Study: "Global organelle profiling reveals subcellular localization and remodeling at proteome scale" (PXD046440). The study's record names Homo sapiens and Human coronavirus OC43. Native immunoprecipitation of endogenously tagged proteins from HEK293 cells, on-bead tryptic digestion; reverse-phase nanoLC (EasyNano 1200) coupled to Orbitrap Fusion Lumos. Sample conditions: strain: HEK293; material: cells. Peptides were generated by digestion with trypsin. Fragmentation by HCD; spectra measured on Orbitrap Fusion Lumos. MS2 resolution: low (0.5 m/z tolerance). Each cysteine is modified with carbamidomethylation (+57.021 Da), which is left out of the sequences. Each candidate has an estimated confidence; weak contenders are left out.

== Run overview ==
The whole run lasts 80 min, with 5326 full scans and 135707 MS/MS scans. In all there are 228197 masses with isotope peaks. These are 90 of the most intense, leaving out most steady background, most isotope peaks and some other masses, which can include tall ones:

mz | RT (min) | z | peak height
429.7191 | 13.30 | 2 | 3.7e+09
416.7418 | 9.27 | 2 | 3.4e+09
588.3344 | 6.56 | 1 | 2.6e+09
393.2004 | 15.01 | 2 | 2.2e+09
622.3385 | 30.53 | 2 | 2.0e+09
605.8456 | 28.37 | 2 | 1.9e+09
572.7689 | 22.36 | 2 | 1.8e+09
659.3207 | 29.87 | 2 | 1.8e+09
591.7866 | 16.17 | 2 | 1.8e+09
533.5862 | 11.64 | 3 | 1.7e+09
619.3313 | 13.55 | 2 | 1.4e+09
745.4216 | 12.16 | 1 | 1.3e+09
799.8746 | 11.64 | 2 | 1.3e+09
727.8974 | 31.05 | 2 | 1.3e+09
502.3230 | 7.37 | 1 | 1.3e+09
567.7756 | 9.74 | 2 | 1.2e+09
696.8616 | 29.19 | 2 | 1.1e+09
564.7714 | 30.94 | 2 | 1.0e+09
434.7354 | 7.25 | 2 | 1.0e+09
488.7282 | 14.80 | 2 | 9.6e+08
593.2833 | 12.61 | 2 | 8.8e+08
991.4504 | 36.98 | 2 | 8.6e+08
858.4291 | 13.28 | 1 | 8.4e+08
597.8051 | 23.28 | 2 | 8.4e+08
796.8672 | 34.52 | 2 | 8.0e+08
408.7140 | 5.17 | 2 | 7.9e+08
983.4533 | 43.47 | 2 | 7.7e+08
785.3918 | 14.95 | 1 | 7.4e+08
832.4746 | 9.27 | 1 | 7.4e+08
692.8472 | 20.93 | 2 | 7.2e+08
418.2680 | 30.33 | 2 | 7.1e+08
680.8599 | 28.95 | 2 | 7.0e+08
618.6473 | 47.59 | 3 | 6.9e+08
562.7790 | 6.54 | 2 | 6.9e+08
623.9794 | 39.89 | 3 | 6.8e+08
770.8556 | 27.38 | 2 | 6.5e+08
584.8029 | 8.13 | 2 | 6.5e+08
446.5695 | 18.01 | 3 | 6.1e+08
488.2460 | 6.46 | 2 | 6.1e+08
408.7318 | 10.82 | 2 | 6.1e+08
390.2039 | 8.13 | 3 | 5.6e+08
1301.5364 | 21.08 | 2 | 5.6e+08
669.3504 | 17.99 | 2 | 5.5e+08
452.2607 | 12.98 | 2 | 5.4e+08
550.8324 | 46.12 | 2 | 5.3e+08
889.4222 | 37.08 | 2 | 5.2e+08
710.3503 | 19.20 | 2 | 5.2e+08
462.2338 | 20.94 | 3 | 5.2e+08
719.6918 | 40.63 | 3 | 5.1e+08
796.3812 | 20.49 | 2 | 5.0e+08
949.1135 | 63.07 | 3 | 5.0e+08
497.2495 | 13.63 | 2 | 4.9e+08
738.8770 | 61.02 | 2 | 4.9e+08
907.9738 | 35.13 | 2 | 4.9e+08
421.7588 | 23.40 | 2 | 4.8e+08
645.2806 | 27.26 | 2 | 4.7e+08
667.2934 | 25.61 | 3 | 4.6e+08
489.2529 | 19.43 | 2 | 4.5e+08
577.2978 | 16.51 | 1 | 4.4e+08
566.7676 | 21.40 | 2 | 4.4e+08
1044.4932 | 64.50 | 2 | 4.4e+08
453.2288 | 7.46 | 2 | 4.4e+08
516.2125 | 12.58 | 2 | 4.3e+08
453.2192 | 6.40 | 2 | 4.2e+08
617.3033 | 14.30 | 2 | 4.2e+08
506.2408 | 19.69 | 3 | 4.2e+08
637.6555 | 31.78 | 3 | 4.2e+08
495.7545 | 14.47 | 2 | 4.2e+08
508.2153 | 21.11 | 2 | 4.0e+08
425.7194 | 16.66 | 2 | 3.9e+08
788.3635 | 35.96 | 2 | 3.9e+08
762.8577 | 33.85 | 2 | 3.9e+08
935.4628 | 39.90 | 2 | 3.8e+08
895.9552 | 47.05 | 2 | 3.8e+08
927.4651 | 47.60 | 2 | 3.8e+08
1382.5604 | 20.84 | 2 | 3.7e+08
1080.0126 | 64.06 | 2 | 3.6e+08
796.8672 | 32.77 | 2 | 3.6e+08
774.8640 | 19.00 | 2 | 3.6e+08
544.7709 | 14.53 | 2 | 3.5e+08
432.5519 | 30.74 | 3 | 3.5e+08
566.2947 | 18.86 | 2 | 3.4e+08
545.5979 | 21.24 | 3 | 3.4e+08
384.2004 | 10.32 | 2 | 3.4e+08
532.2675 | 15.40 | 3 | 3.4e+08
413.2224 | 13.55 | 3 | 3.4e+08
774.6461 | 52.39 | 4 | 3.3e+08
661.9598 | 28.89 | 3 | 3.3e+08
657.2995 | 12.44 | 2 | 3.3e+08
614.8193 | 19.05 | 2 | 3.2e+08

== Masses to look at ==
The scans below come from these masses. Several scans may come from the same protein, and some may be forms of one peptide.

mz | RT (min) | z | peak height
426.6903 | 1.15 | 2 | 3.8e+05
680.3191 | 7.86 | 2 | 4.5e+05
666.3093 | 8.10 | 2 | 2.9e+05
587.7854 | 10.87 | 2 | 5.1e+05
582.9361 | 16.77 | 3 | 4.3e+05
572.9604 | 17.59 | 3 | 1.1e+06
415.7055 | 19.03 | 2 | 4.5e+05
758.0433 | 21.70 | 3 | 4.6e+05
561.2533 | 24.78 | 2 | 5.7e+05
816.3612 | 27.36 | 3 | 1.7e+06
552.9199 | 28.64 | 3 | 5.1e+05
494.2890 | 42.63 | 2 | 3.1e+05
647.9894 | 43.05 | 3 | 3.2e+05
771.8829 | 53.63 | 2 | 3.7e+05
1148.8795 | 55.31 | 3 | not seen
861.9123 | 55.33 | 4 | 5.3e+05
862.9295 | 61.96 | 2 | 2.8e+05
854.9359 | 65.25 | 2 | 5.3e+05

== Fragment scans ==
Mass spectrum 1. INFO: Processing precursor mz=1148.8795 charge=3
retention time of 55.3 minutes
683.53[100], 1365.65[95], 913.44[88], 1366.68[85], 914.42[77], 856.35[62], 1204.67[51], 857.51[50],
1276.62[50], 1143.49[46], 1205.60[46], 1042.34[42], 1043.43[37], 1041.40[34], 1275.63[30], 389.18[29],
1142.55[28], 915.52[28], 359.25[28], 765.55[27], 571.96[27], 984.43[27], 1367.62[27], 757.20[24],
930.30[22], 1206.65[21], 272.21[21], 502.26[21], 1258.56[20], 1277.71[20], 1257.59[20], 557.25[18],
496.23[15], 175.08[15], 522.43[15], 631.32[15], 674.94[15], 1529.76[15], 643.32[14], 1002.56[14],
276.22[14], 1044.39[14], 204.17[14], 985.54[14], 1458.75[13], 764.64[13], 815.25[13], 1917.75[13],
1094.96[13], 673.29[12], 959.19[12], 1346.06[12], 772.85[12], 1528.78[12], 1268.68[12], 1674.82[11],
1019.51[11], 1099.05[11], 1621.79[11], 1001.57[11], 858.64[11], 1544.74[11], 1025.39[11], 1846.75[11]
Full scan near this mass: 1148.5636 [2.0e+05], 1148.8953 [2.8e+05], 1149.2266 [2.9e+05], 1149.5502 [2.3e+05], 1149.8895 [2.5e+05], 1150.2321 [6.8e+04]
What each peak is:
- y1 +R, 175.08
- y2 +P, 272.21
- y3 +S, 359.25
- y4 +H, 496.23
- y5 +F, 643.32
- y6 +N, 757.20
- y7 +V, 856.35
- y8 +Q, 984.43
- y11 +NGL, 1268.68
- y12 +P, 1365.65
- y12++, 683.53
- y13 +Y, 1528.78
- y20++, 1094.96
- y23++ +LVD, 1258.56
- b5, 557.25
- b7 +EE, 815.25
- b8 +D, 930.30
- b9++ +L, 522.43
- b10 +V, 1142.55
- b10++, 571.96
- b11 +D, 1257.59
- b12++ +S, 673.29
- b14 +LS, 1544.74
- b14++, 772.85
- b18++, 959.19
- b9-H2O, 1025.39
- y8 13C, 985.54
- y12 13C, 1366.68
Peptide: RATLDEEDLVDSLSEGDAYPNGLQVNFHSPR
Confidence: 99%

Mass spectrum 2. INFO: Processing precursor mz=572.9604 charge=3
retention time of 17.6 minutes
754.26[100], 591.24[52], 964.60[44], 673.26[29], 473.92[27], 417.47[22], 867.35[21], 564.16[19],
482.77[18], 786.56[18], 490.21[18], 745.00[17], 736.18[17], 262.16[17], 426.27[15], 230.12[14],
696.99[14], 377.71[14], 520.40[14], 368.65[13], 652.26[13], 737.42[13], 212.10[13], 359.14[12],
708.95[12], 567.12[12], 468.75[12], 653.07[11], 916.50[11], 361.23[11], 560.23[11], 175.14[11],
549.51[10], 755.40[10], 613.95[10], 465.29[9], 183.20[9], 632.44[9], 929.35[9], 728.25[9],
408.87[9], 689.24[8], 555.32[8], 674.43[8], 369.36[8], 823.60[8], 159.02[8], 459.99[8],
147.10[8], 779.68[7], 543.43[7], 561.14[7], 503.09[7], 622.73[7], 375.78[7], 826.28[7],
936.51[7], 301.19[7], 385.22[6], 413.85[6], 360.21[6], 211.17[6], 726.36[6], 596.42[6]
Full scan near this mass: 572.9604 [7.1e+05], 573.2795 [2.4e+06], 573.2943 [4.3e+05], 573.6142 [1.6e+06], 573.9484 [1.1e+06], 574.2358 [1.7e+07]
What each peak is:
- y1 +K, 147.10
- y2 +D, 262.16
- y6, 689.24
- y7 +H, 826.28
- y7++, 413.85
- y11++, 652.26
- y12++ +L, 708.95
- y14+++ +AA, 520.40
- y15++ +S, 823.60
- b2 +AS, 159.02
- b3 +A, 230.12
- b4 +A, 301.19
- b14++, 728.25
- y3-H2O, 359.14
- b3-H2O, 212.10
- b11-H2O++ or y15+++, 549.51
- precursor-H2O+++, 567.12
Peptide: ASAALHNIIHSQPDDK
Confidence: 99%

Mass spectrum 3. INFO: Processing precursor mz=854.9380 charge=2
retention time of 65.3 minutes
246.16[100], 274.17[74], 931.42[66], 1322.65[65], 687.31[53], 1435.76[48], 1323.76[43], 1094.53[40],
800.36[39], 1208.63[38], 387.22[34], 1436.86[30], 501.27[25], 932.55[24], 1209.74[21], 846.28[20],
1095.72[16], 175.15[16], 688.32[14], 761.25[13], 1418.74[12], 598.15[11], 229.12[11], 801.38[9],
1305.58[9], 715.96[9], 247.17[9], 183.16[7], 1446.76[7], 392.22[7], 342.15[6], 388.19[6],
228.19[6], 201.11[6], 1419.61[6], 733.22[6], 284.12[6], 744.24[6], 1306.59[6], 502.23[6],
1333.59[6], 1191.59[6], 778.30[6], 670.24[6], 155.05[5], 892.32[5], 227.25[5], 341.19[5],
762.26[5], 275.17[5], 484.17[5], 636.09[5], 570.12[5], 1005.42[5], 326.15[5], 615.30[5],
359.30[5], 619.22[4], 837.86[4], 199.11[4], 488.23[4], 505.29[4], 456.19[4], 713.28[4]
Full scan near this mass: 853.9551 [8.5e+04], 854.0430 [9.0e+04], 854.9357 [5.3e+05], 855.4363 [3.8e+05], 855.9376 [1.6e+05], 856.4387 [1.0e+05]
What each peak is:
- y1 +R, 175.15
- y5, 687.31
- y6 +I, 800.36
- y7 +M, 931.42
- y8 +Y, 1094.53
- y9 +N, 1208.63
- y10 +N, 1322.65
- y11 +L, 1435.76
- b5, 615.30
- b6 +Y, 778.30
- b4-NH3, 484.17
- b5-NH3, 598.15
- b6-NH3, 761.25
- b7-NH3, 892.32
- b8-NH3, 1005.42
- b10-NH3, 1305.58
- a2, 246.16
- a3, 359.30
- y2 or b2, 274.17
- b3 or y3, 387.22
- b4 or y4, 501.27
- y11-NH3 or b11-NH3, 1418.74
- y5 13C, 688.32
- b6-NH3 13C, 762.26
- y6 13C, 801.38
- y7 13C, 932.55
- y8 13C, 1095.72
- y9 13C, 1209.74
- b10-NH3 13C, 1306.59
- y10 13C, 1323.76
- y11 13C, 1436.86
Peptide: CLLNNYMIWNLVR
Confidence: 99%

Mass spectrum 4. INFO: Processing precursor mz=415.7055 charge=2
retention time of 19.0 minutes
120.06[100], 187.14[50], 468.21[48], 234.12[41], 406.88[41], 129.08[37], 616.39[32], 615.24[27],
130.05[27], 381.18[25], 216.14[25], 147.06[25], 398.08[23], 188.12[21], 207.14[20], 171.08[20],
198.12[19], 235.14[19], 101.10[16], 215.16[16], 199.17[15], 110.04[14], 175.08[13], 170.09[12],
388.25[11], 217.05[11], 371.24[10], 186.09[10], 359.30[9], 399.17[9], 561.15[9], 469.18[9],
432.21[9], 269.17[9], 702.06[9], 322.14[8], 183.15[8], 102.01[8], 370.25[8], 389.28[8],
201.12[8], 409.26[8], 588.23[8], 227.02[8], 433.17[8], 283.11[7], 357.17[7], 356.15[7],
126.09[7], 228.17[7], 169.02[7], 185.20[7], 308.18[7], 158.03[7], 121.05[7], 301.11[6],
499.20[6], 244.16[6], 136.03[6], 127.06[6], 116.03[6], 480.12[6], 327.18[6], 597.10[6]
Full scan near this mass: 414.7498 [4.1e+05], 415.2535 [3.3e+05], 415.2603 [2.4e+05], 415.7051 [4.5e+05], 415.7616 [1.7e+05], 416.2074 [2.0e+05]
What each peak is:
- y1 +K, 147.06
- y2 +S, 234.12
- y3 +F, 381.18
- y4 +S, 468.21
- y5 +F, 615.24
- y5++, 308.18
- y1-H2O, 129.08
- b2-H2O, 198.12
- b4-H2O, 432.21
- a1, 101.10
- b2 or y2-H2O, 216.14
- precursor-H2O++, 406.88
- immonium F, 120.06
- y4 13C, 469.18
Peptide: QSFSFSK
Confidence: 99%

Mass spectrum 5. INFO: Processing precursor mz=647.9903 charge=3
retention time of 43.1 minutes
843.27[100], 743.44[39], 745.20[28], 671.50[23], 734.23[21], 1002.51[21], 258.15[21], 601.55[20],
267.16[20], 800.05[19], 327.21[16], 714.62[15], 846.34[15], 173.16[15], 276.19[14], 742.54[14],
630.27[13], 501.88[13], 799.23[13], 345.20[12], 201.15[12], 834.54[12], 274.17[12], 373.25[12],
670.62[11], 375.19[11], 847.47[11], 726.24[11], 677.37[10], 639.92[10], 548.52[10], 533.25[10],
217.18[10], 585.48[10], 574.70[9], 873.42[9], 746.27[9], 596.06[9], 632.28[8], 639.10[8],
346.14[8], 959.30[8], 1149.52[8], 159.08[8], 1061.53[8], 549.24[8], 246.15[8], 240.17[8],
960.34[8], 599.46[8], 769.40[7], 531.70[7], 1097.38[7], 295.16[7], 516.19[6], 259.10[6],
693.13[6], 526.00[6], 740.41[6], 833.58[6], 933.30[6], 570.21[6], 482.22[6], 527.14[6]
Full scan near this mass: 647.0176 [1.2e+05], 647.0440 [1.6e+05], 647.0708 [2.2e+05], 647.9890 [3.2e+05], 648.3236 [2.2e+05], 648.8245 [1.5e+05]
What each peak is:
- y2 +EK, 276.19
- y4 +QE, 533.25
- y4++, 267.16
- y6 +PD, 745.20
- y6++, 373.25
- y7 +T, 846.34
- y8 +L, 959.30
- y12++, 714.62
- y14++ +LG, 799.23
- y15++ +S, 843.27
- b4, 345.20
- b12++, 599.46
- b15++ +PDQ, 769.40
- y4-NH3, 516.19
- y5-H2O, 630.27
- b3-H2O, 240.17
- b4-H2O, 327.21
- b3 or y2-H2O, 258.15
- y6 13C, 746.27
- y7 13C, 847.47
Peptide: SGISLGSPFHLTPDQEEK
Confidence: 99%

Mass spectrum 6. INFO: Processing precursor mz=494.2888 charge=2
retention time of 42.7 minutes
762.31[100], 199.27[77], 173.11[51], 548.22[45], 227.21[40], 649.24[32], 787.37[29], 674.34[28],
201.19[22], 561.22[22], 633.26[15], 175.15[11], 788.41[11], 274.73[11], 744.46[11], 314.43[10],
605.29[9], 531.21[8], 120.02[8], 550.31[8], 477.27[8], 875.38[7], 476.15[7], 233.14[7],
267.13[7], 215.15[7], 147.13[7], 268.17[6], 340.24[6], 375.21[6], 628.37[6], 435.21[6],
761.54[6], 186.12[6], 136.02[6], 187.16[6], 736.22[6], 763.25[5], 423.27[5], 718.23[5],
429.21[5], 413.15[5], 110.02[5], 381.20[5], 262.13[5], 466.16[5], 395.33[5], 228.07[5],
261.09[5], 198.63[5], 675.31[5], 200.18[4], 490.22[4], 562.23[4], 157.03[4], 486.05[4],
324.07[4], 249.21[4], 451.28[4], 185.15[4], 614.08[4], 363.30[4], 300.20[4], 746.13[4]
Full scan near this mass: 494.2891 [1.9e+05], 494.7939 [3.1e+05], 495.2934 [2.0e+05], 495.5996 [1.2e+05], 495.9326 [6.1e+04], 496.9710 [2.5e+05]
What each peak is:
- y1 +K, 147.13
- y2 +D, 262.13
- y3 +L, 375.21
- y4 +D, 490.22
- y5 +A, 561.22
- y6 +L, 674.34
- y7 +L, 787.37
- b2 +SL, 201.19
- b3 +L, 314.43
- a2, 173.11
- y5 13C, 562.23
- y6 13C, 675.31
- y7 13C, 788.41
Peptide: SLLLADLDK
Confidence: 99%

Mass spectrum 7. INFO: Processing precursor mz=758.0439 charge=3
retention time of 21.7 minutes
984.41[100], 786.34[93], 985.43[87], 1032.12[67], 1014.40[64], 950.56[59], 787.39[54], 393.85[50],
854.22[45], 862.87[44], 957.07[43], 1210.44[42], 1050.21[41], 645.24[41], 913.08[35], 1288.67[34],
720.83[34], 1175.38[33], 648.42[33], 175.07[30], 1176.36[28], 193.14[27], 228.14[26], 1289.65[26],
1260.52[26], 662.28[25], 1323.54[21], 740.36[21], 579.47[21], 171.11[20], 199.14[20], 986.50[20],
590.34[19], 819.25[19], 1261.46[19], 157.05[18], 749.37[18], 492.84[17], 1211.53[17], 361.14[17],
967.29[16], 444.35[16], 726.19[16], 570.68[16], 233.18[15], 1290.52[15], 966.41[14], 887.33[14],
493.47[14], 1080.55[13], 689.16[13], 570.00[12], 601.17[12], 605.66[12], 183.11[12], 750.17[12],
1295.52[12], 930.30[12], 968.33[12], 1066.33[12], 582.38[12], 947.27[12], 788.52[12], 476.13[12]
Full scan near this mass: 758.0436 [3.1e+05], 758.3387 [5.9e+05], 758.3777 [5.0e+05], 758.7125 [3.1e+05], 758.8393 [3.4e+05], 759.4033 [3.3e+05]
What each peak is:
- y4, 476.13
- y5 +N, 590.34
- y7 +PV, 786.34
- y7++, 393.85
- y8 +T, 887.33
- y8++, 444.35
- y9 +P, 984.41
- y9++, 492.84
- y15++, 819.25
- y16++ +S, 862.87
- y17++ +T, 913.08
- y19++ +DS, 1014.40
- b2 +SS, 175.07
- b4 +AD, 361.14
- b12, 1175.38
- b13 +I, 1288.67
- b13++, 645.24
- y9-H2O, 966.41
- y10-NH3, 1080.55
- b2-H2O, 157.05
- b3-H2O, 228.14
- y6 or b8-H2O, 689.16
- y7 13C, 787.39
- b12 13C, 1176.36
- b13 13C, 1289.65
Peptide: SSADSTSARPSQIPTPVNNNTK
Confidence: 99%

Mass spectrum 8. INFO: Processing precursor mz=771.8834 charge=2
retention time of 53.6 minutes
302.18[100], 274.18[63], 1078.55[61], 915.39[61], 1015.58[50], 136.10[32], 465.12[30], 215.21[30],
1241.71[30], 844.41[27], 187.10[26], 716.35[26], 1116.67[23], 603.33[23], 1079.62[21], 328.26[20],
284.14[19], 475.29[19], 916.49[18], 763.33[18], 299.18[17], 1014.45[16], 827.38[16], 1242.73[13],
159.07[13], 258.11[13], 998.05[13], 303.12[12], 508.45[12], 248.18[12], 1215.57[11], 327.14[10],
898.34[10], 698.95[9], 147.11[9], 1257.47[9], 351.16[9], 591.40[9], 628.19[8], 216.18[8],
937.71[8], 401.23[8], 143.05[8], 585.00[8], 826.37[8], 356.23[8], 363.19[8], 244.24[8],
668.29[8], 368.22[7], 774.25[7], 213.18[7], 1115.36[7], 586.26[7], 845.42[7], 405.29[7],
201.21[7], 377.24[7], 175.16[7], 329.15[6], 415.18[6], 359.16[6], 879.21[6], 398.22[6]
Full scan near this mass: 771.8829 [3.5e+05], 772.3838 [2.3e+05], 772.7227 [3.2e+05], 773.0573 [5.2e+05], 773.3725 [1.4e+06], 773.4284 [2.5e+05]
What each peak is:
- y1 +K, 147.11
- y2 +T, 248.18
- y4 +NL, 475.29
- y5 +Q, 603.33
- y6 +L, 716.35
- y7 +Q, 844.41
- y8 +A, 915.39
- y9 +Y, 1078.55
- y10 +Y, 1241.71
- b2 +DW, 302.18
- b3 +Y, 465.12
- b4 +Y, 628.19
- b6 +AQ, 827.38
- y5-NH3, 586.26
- y7-H2O, 826.37
- b2-H2O, 284.14
- a2, 274.18
- immonium Y, 136.10
- immonium W, 159.07
- y7 13C, 845.42
- y8 13C, 916.49
- y9 13C, 1079.62
- y10 13C, 1242.73
Peptide: DWYYAQLQNLTK
Confidence: 99%

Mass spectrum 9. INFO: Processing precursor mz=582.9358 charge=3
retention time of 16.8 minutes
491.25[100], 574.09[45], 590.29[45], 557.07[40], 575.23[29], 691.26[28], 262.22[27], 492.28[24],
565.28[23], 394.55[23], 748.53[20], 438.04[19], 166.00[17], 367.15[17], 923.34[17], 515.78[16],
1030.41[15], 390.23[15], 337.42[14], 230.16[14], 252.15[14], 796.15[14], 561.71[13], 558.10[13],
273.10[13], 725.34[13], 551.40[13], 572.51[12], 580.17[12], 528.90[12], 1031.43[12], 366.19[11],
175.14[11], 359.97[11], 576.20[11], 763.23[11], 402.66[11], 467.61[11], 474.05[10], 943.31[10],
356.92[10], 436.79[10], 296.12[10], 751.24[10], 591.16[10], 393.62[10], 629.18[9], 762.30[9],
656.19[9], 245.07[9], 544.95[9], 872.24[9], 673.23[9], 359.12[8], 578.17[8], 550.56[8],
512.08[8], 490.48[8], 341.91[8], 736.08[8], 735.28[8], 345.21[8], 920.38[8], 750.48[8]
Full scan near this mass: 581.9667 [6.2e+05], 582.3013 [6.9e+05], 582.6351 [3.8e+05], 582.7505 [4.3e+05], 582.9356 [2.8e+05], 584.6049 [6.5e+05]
What each peak is:
- y1 +R, 175.14
- y6, 735.28
- y7 +H, 872.24
- y7++, 436.79
- y9++ +AI, 528.90
- y10++ +S, 572.51
- y13++ +EEV, 751.24
- b6, 691.26
- b7 +A, 762.30
- b10++ +IHT, 557.07
- y2-NH3, 273.10
- b6-H2O, 673.23
Peptide: VM[Oxidation]EEVSAIHTSQEDR
Confidence: 98%

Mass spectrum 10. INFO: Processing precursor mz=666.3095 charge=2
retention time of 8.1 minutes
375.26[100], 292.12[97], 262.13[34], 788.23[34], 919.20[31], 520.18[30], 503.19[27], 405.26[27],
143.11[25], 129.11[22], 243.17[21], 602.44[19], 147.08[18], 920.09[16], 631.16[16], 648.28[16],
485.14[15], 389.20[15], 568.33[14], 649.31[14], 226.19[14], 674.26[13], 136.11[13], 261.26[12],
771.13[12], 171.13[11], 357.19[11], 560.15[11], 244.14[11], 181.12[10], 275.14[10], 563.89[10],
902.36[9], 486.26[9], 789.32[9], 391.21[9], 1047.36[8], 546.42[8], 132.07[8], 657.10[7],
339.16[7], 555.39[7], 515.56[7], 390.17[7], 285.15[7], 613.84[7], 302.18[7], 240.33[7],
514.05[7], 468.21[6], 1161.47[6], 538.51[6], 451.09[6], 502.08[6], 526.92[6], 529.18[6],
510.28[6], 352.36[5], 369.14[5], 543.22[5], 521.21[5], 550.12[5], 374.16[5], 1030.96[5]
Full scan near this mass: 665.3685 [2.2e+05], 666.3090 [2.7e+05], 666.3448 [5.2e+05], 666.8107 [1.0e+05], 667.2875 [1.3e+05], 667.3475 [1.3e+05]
What each peak is:
- y1 +K, 147.08
- y2 +N, 261.26
- y4 +GA, 389.20
- y5 +N, 503.19
- y6 +G, 560.15
- y7 +N, 674.26
- y8 +N, 788.23
- y9 +M, 919.20
- y10 +Q, 1047.36
- y11 +N, 1161.47
- b2 +GL, 171.13
- b3 +N, 285.15
- y1-H2O, 129.11
- y5-H2O, 485.14
- y6-NH3, 543.22
- y9-NH3, 902.36
- a2, 143.11
- y8 13C, 789.32
- y9 13C, 920.09
Peptide: GLNQMNNGNGANK
Confidence: 99%

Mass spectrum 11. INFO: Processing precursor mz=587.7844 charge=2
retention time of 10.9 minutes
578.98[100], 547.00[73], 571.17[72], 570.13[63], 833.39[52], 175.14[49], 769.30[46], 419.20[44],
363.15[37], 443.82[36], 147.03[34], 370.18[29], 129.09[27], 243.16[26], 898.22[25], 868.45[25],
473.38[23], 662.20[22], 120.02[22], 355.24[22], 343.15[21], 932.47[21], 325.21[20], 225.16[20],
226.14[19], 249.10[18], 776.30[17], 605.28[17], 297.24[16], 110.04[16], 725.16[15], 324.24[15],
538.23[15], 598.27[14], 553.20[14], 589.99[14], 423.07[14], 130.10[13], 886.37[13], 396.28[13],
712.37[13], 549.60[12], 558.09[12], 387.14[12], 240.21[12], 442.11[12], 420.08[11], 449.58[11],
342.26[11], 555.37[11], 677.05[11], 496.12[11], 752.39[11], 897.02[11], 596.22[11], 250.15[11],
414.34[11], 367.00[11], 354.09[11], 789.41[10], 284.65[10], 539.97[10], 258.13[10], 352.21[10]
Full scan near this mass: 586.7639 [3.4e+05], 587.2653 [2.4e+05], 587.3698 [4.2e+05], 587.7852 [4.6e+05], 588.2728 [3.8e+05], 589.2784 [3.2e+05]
What each peak is:
- y1 +R, 175.14
- y3 +PM[Oxidation], 419.20
- y5 +SV, 605.28
- y6 +G, 662.20
- y7 +N, 776.30
- y8 +G, 833.39
- y9 +V, 932.47
- b2 +QN, 243.16
- b3 +V, 342.26
- b6 +GNG, 570.13
- b2-H2O, 225.16
- b3-H2O, 324.24
- b3-NH3, 325.21
- b6-NH3, 553.20
- precursor-H2O++, 578.98
- y3 13C, 420.08
Peptide: QNVGNGSVPM[Oxidation]R
Confidence: 99%

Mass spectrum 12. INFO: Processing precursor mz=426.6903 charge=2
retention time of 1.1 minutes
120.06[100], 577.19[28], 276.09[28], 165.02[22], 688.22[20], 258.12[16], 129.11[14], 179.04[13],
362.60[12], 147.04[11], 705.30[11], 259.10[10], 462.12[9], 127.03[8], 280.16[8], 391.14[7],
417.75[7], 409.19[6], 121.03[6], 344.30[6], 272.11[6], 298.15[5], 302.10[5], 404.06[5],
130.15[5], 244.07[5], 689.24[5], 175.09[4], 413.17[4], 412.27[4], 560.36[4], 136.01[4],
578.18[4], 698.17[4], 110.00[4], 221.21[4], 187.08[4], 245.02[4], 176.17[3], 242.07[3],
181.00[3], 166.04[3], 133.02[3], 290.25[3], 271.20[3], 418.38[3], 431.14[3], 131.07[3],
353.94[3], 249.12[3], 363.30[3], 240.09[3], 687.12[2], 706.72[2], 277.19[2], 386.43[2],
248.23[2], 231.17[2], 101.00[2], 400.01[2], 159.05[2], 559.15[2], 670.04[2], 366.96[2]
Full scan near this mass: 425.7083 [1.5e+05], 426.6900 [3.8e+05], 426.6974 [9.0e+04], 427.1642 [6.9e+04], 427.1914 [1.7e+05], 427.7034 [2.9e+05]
What each peak is:
- y1 +K, 147.04
- y6, 705.30
- y1-H2O, 129.11
- y5-H2O++, 280.16
- b2-H2O or y2-H2O, 258.12
- y2 or b2, 276.09
- b4 or y4, 462.12
- y5 or b5, 577.19
- b6-H2O or y6-NH3, 688.22
Peptide: FQDADEK
Confidence: 99%

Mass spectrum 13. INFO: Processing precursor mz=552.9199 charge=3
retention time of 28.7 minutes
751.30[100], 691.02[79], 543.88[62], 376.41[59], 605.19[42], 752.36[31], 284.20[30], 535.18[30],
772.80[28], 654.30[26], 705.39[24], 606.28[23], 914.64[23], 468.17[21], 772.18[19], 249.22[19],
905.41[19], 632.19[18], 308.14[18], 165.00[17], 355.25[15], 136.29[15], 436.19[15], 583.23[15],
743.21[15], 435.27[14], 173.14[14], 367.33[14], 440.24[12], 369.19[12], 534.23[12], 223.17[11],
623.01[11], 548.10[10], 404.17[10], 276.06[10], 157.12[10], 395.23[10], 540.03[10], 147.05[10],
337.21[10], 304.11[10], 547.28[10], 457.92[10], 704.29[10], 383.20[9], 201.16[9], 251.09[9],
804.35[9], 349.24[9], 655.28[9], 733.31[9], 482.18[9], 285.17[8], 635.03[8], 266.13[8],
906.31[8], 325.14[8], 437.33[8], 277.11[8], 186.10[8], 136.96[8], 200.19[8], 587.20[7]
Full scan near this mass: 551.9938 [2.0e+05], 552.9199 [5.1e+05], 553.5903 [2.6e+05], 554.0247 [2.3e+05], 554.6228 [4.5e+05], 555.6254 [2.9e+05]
What each peak is:
- y1 +K, 147.05
- y2 +H, 284.20
- y3 +A, 355.25
- y4 +L, 468.17
- y5 +D, 583.23
- y6 +A, 654.30
- y7 +P, 751.30
- y7++, 376.41
- y8++ +Y, 457.92
- b2 +FC, 308.14
- b3 +S, 395.23
- b6 +YGQ, 743.21
- y2-H2O, 266.13
- y3-H2O, 337.21
- a5, 587.20
- y6 13C, 655.28
- y7 13C, 752.36
Peptide: FCSYGQYPADLAHK
Confidence: 99%

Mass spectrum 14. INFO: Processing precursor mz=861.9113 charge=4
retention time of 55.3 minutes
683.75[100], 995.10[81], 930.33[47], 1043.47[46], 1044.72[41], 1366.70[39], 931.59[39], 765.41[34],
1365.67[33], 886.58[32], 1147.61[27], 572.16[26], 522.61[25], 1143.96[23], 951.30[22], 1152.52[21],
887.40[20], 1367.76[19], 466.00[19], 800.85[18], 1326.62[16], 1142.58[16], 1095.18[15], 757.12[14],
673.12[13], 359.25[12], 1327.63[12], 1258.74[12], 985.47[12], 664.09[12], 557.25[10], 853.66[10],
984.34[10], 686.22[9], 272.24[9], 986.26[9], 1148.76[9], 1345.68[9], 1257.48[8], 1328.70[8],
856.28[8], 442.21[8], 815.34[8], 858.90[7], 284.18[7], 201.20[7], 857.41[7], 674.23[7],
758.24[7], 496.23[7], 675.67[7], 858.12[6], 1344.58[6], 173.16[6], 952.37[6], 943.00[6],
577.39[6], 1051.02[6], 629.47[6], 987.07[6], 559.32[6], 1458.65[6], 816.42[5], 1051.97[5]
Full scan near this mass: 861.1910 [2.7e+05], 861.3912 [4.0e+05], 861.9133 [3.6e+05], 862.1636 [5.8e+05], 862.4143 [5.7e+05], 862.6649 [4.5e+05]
The same neutral mass as scan 1, in a different charge state and at about the same time. The peaks in common include that scan's b12++, y2, y3, y4, y7, y8, y12 and y12++.
What each peak is:
- y2 +PR, 272.24
- y3 +S, 359.25
- y4 +H, 496.23
- y7 +VNF, 856.28
- y8 +Q, 984.34
- y12, 1365.67
- y12++, 683.75
- y14++ +AY, 800.85
- y15++ +D, 858.12
- y16++ +G, 886.58
- y17++ +E, 951.30
- y19++ +LS, 1051.02
- y21++ +DS, 1152.52
- b4, 442.21
- b5 +D, 557.25
- b6 +E, 686.22
- b7 +E, 815.34
- b8 +D, 930.33
- b8++, 466.00
- b9 +L, 1043.47
- b9++, 522.61
- b10 +V, 1142.58
- b11 +D, 1257.48
- b11++, 629.47
- b12++ +S, 673.12
- y18-H2O++, 985.47
- b12-H2O, 1326.62
- b10++ or y15+++, 572.16
- b12-H2O 13C, 1327.63
Peptide: RATLDEEDLVDSLSEGDAYPNGLQVNFHSPR
Confidence: 99%

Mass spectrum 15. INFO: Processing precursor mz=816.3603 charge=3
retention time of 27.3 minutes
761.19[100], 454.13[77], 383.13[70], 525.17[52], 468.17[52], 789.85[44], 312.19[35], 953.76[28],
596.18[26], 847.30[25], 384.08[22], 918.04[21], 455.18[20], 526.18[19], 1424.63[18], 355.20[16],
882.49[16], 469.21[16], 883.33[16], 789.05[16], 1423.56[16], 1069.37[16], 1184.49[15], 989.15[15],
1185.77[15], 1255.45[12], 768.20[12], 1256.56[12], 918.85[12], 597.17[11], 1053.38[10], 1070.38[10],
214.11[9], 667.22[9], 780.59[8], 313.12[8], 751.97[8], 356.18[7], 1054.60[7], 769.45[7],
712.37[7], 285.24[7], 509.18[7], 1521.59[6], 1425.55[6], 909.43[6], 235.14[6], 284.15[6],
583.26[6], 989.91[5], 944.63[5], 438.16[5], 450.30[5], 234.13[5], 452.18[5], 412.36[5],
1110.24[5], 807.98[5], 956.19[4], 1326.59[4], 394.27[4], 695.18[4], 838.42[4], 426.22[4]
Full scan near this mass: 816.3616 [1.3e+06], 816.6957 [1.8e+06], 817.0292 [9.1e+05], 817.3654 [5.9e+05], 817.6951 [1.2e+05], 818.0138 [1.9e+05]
What each peak is:
- y2 +SK, 234.13
- y4 +PH, 468.17
- y5 +D, 583.26
- y7 +GQ, 768.20
- y8 +D, 883.33
- y10 +GE, 1069.37
- y11 +D, 1184.49
- y12 +A, 1255.45
- y13 +A, 1326.59
- y14 +P, 1423.56
- y14++, 712.37
- y15++ +P, 761.19
- y16++ +G, 789.05
- y17++ +D, 847.30
- y18++ +A, 882.49
- y19++ +A, 918.04
- y20++ +A, 953.76
- y21++ +A, 989.15
- y4-H2O, 450.30
- y15-H2O++, 751.97
- b4-NH3, 383.13
- b5-NH3, 454.13
- b6-NH3, 525.17
- b7-NH3, 596.18
- b8-NH3, 667.22
- b4-NH3 13C, 384.08
- b5-NH3 13C, 455.18
- y4 13C, 469.21
- b6-NH3 13C, 526.18
- b7-NH3 13C, 597.17
- y10 13C, 1070.38
- y12 13C, 1256.56
Peptide: AQEAAAAAADGPPAADGEDGQDPHSK
Confidence: 80%
Competing matches: QAEAAAAAADGPPAADGEDGQDPHSK, 20%

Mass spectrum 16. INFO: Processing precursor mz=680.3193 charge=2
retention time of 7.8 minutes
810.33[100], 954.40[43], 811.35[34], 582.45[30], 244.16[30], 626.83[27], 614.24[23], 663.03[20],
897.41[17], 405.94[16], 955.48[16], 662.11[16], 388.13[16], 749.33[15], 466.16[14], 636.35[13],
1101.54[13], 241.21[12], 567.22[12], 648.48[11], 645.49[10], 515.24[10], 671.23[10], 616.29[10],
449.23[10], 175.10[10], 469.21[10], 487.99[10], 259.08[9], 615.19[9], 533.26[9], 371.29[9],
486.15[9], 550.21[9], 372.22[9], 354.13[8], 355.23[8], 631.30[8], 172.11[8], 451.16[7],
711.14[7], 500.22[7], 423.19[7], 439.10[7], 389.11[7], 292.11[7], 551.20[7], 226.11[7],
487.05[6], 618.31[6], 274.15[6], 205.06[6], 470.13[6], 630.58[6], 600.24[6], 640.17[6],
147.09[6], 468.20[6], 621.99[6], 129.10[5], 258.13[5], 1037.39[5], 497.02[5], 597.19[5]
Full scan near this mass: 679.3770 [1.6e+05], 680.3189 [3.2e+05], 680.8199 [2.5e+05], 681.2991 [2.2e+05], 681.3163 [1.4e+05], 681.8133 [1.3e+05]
What each peak is:
- y1 +K, 147.09
- y2 +P, 244.16
- y4 +QQ, 500.22
- y5 +N, 614.24
- y7 +PV, 810.33
- y8 +S, 897.41
- y8++, 449.23
- y9 +G, 954.40
- y10 +M[Oxidation], 1101.54
- b2 +NG, 172.11
- b3 +S, 259.08
- b6 +M[Oxidation]GS, 550.21
- y1-H2O, 129.10
- y2-H2O, 226.11
- y3-H2O, 354.13
- y5-NH3, 597.19
- b4-H2O, 388.13
- b4 or y7++, 405.94
- precursor-H2O++, 671.23
- y5 13C, 615.19
- y7 13C, 811.35
- y9 13C, 955.48
Peptide: NGSM[Oxidation]GSPVNQQPK
Confidence: 99%

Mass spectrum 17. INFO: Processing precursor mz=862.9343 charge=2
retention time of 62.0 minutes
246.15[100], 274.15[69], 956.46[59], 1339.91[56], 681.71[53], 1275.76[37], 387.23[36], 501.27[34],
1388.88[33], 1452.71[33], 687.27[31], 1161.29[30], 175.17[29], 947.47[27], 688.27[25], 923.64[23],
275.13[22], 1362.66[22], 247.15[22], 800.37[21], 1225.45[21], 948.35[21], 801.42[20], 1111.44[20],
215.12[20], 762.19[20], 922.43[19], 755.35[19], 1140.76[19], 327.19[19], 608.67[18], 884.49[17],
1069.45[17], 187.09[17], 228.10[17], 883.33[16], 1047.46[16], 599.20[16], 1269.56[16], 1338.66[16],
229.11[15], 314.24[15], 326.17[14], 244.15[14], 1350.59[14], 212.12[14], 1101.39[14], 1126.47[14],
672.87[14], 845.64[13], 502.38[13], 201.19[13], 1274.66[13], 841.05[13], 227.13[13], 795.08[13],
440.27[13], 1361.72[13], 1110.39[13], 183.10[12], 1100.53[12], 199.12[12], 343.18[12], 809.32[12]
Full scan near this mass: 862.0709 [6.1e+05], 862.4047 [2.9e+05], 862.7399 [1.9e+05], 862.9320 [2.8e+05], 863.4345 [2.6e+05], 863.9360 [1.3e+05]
Compared with scan 3, the neutral mass is about 15.99 Da heavier. The peaks in common include that scan's y1, y5 and y6. Moved by the same mass: that scan's y7 to 947.47, y8 to 1110.39.
What each peak is:
- y1 +R, 175.17
- y5, 687.27
- y6 +I, 800.37
- y7 +M[Oxidation], 947.47
- y8 +Y, 1110.39
- a2, 246.15
- y2 or b2, 274.15
- y3 or b3, 387.23
- y4 or b4, 501.27
- y10 or b10, 1338.66
Peptide: CLLNNYM[Oxidation]IWNLVR
Confidence: 99%

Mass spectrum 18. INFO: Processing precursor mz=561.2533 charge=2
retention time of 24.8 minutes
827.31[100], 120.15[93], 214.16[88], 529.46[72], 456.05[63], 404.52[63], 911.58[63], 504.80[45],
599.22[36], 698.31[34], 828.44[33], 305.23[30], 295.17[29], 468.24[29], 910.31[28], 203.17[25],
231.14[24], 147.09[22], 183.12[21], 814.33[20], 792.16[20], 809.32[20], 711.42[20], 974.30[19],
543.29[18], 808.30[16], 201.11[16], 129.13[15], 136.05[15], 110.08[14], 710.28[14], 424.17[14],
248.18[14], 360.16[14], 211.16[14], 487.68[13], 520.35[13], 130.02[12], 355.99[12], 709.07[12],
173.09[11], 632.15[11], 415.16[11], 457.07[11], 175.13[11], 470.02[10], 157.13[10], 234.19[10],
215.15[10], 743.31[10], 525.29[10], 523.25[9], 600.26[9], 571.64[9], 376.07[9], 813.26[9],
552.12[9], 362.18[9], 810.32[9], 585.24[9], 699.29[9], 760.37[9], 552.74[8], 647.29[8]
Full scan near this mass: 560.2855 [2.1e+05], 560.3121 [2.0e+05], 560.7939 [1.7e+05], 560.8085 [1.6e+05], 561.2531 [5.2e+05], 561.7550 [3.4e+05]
What each peak is:
- y1 +K, 147.09
- y2 +T, 248.18
- y3 +G, 305.23
- y4 +Y, 468.24
- y5 +M, 599.22
- y6 +V, 698.31
- y7 +E, 827.31
- y8 +M[Oxidation], 974.30
- y8++, 487.68
- b2 +FM[Oxidation], 295.17
- b3 +E, 424.17
- b4 +V, 523.25
- y1-H2O, 129.13
- y2-NH3, 231.14
- y7-H2O, 809.32
- precursor-H2O++, 552.12
- immonium Y, 136.05
- y5 13C, 600.26
- y6 13C, 699.29
- y7 13C, 828.44
Peptide: FM[Oxidation]EVMYGTK
Confidence: 99%

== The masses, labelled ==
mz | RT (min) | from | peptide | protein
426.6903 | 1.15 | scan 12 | FQDADEK | ECE1
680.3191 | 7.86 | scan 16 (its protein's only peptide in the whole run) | NGSM[Oxidation]GSPVNQQPK | FAM219A (rests on one peptide)
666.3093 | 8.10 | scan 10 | GLNQMNNGNGANK | APC
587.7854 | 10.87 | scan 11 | QNVGNGSVPM[Oxidation]R | APC
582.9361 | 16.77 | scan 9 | VM[Oxidation]EEVSAIHTSQEDR | APC
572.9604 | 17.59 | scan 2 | ASAALHNIIHSQPDDK | APC
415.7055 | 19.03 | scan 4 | QSFSFSK | APC
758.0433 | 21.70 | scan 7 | SSADSTSARPSQIPTPVNNNTK | APC
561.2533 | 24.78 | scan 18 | FM[Oxidation]EVMYGTK | ECE1
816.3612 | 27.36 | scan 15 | AQEAAAAAADGPPAADGEDGQDPHSK (uncertain) | TXNDC5, if the peptide is right
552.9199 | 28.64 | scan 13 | FCSYGQYPADLAHK | APC
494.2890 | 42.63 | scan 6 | SLLLADLDK | APC
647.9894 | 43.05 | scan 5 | SGISLGSPFHLTPDQEEK | APC
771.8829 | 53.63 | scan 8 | DWYYAQLQNLTK | APC
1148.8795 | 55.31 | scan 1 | RATLDEEDLVDSLSEGDAYPNGLQVNFHSPR | ECE1
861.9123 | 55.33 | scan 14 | RATLDEEDLVDSLSEGDAYPNGLQVNFHSPR | ECE1
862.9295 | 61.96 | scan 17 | CLLNNYM[Oxidation]IWNLVR | ECE1
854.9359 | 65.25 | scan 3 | CLLNNYMIWNLVR | ECE1

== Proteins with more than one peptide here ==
- Scans 1, 3, 12, 14, 17 and 18: 4 peptides of Endothelin-converting enzyme 1 (ECE1, P42892). These scans cover residues 23-53, 388-400 and 410-425 of its 770 residues.
- Scans 2, 4, 5, 6, 7, 8, 9, 10, 11 and 13: 10 peptides of Adenomatous polyposis coli protein (APC, P25054). These scans cover residues 142-150, 156-167, 383-398, 890-904, 994-1007, 1193-1199, 2140-2157, 2400-2412, 2704-2714 and 2793-2814 of its 2843 residues.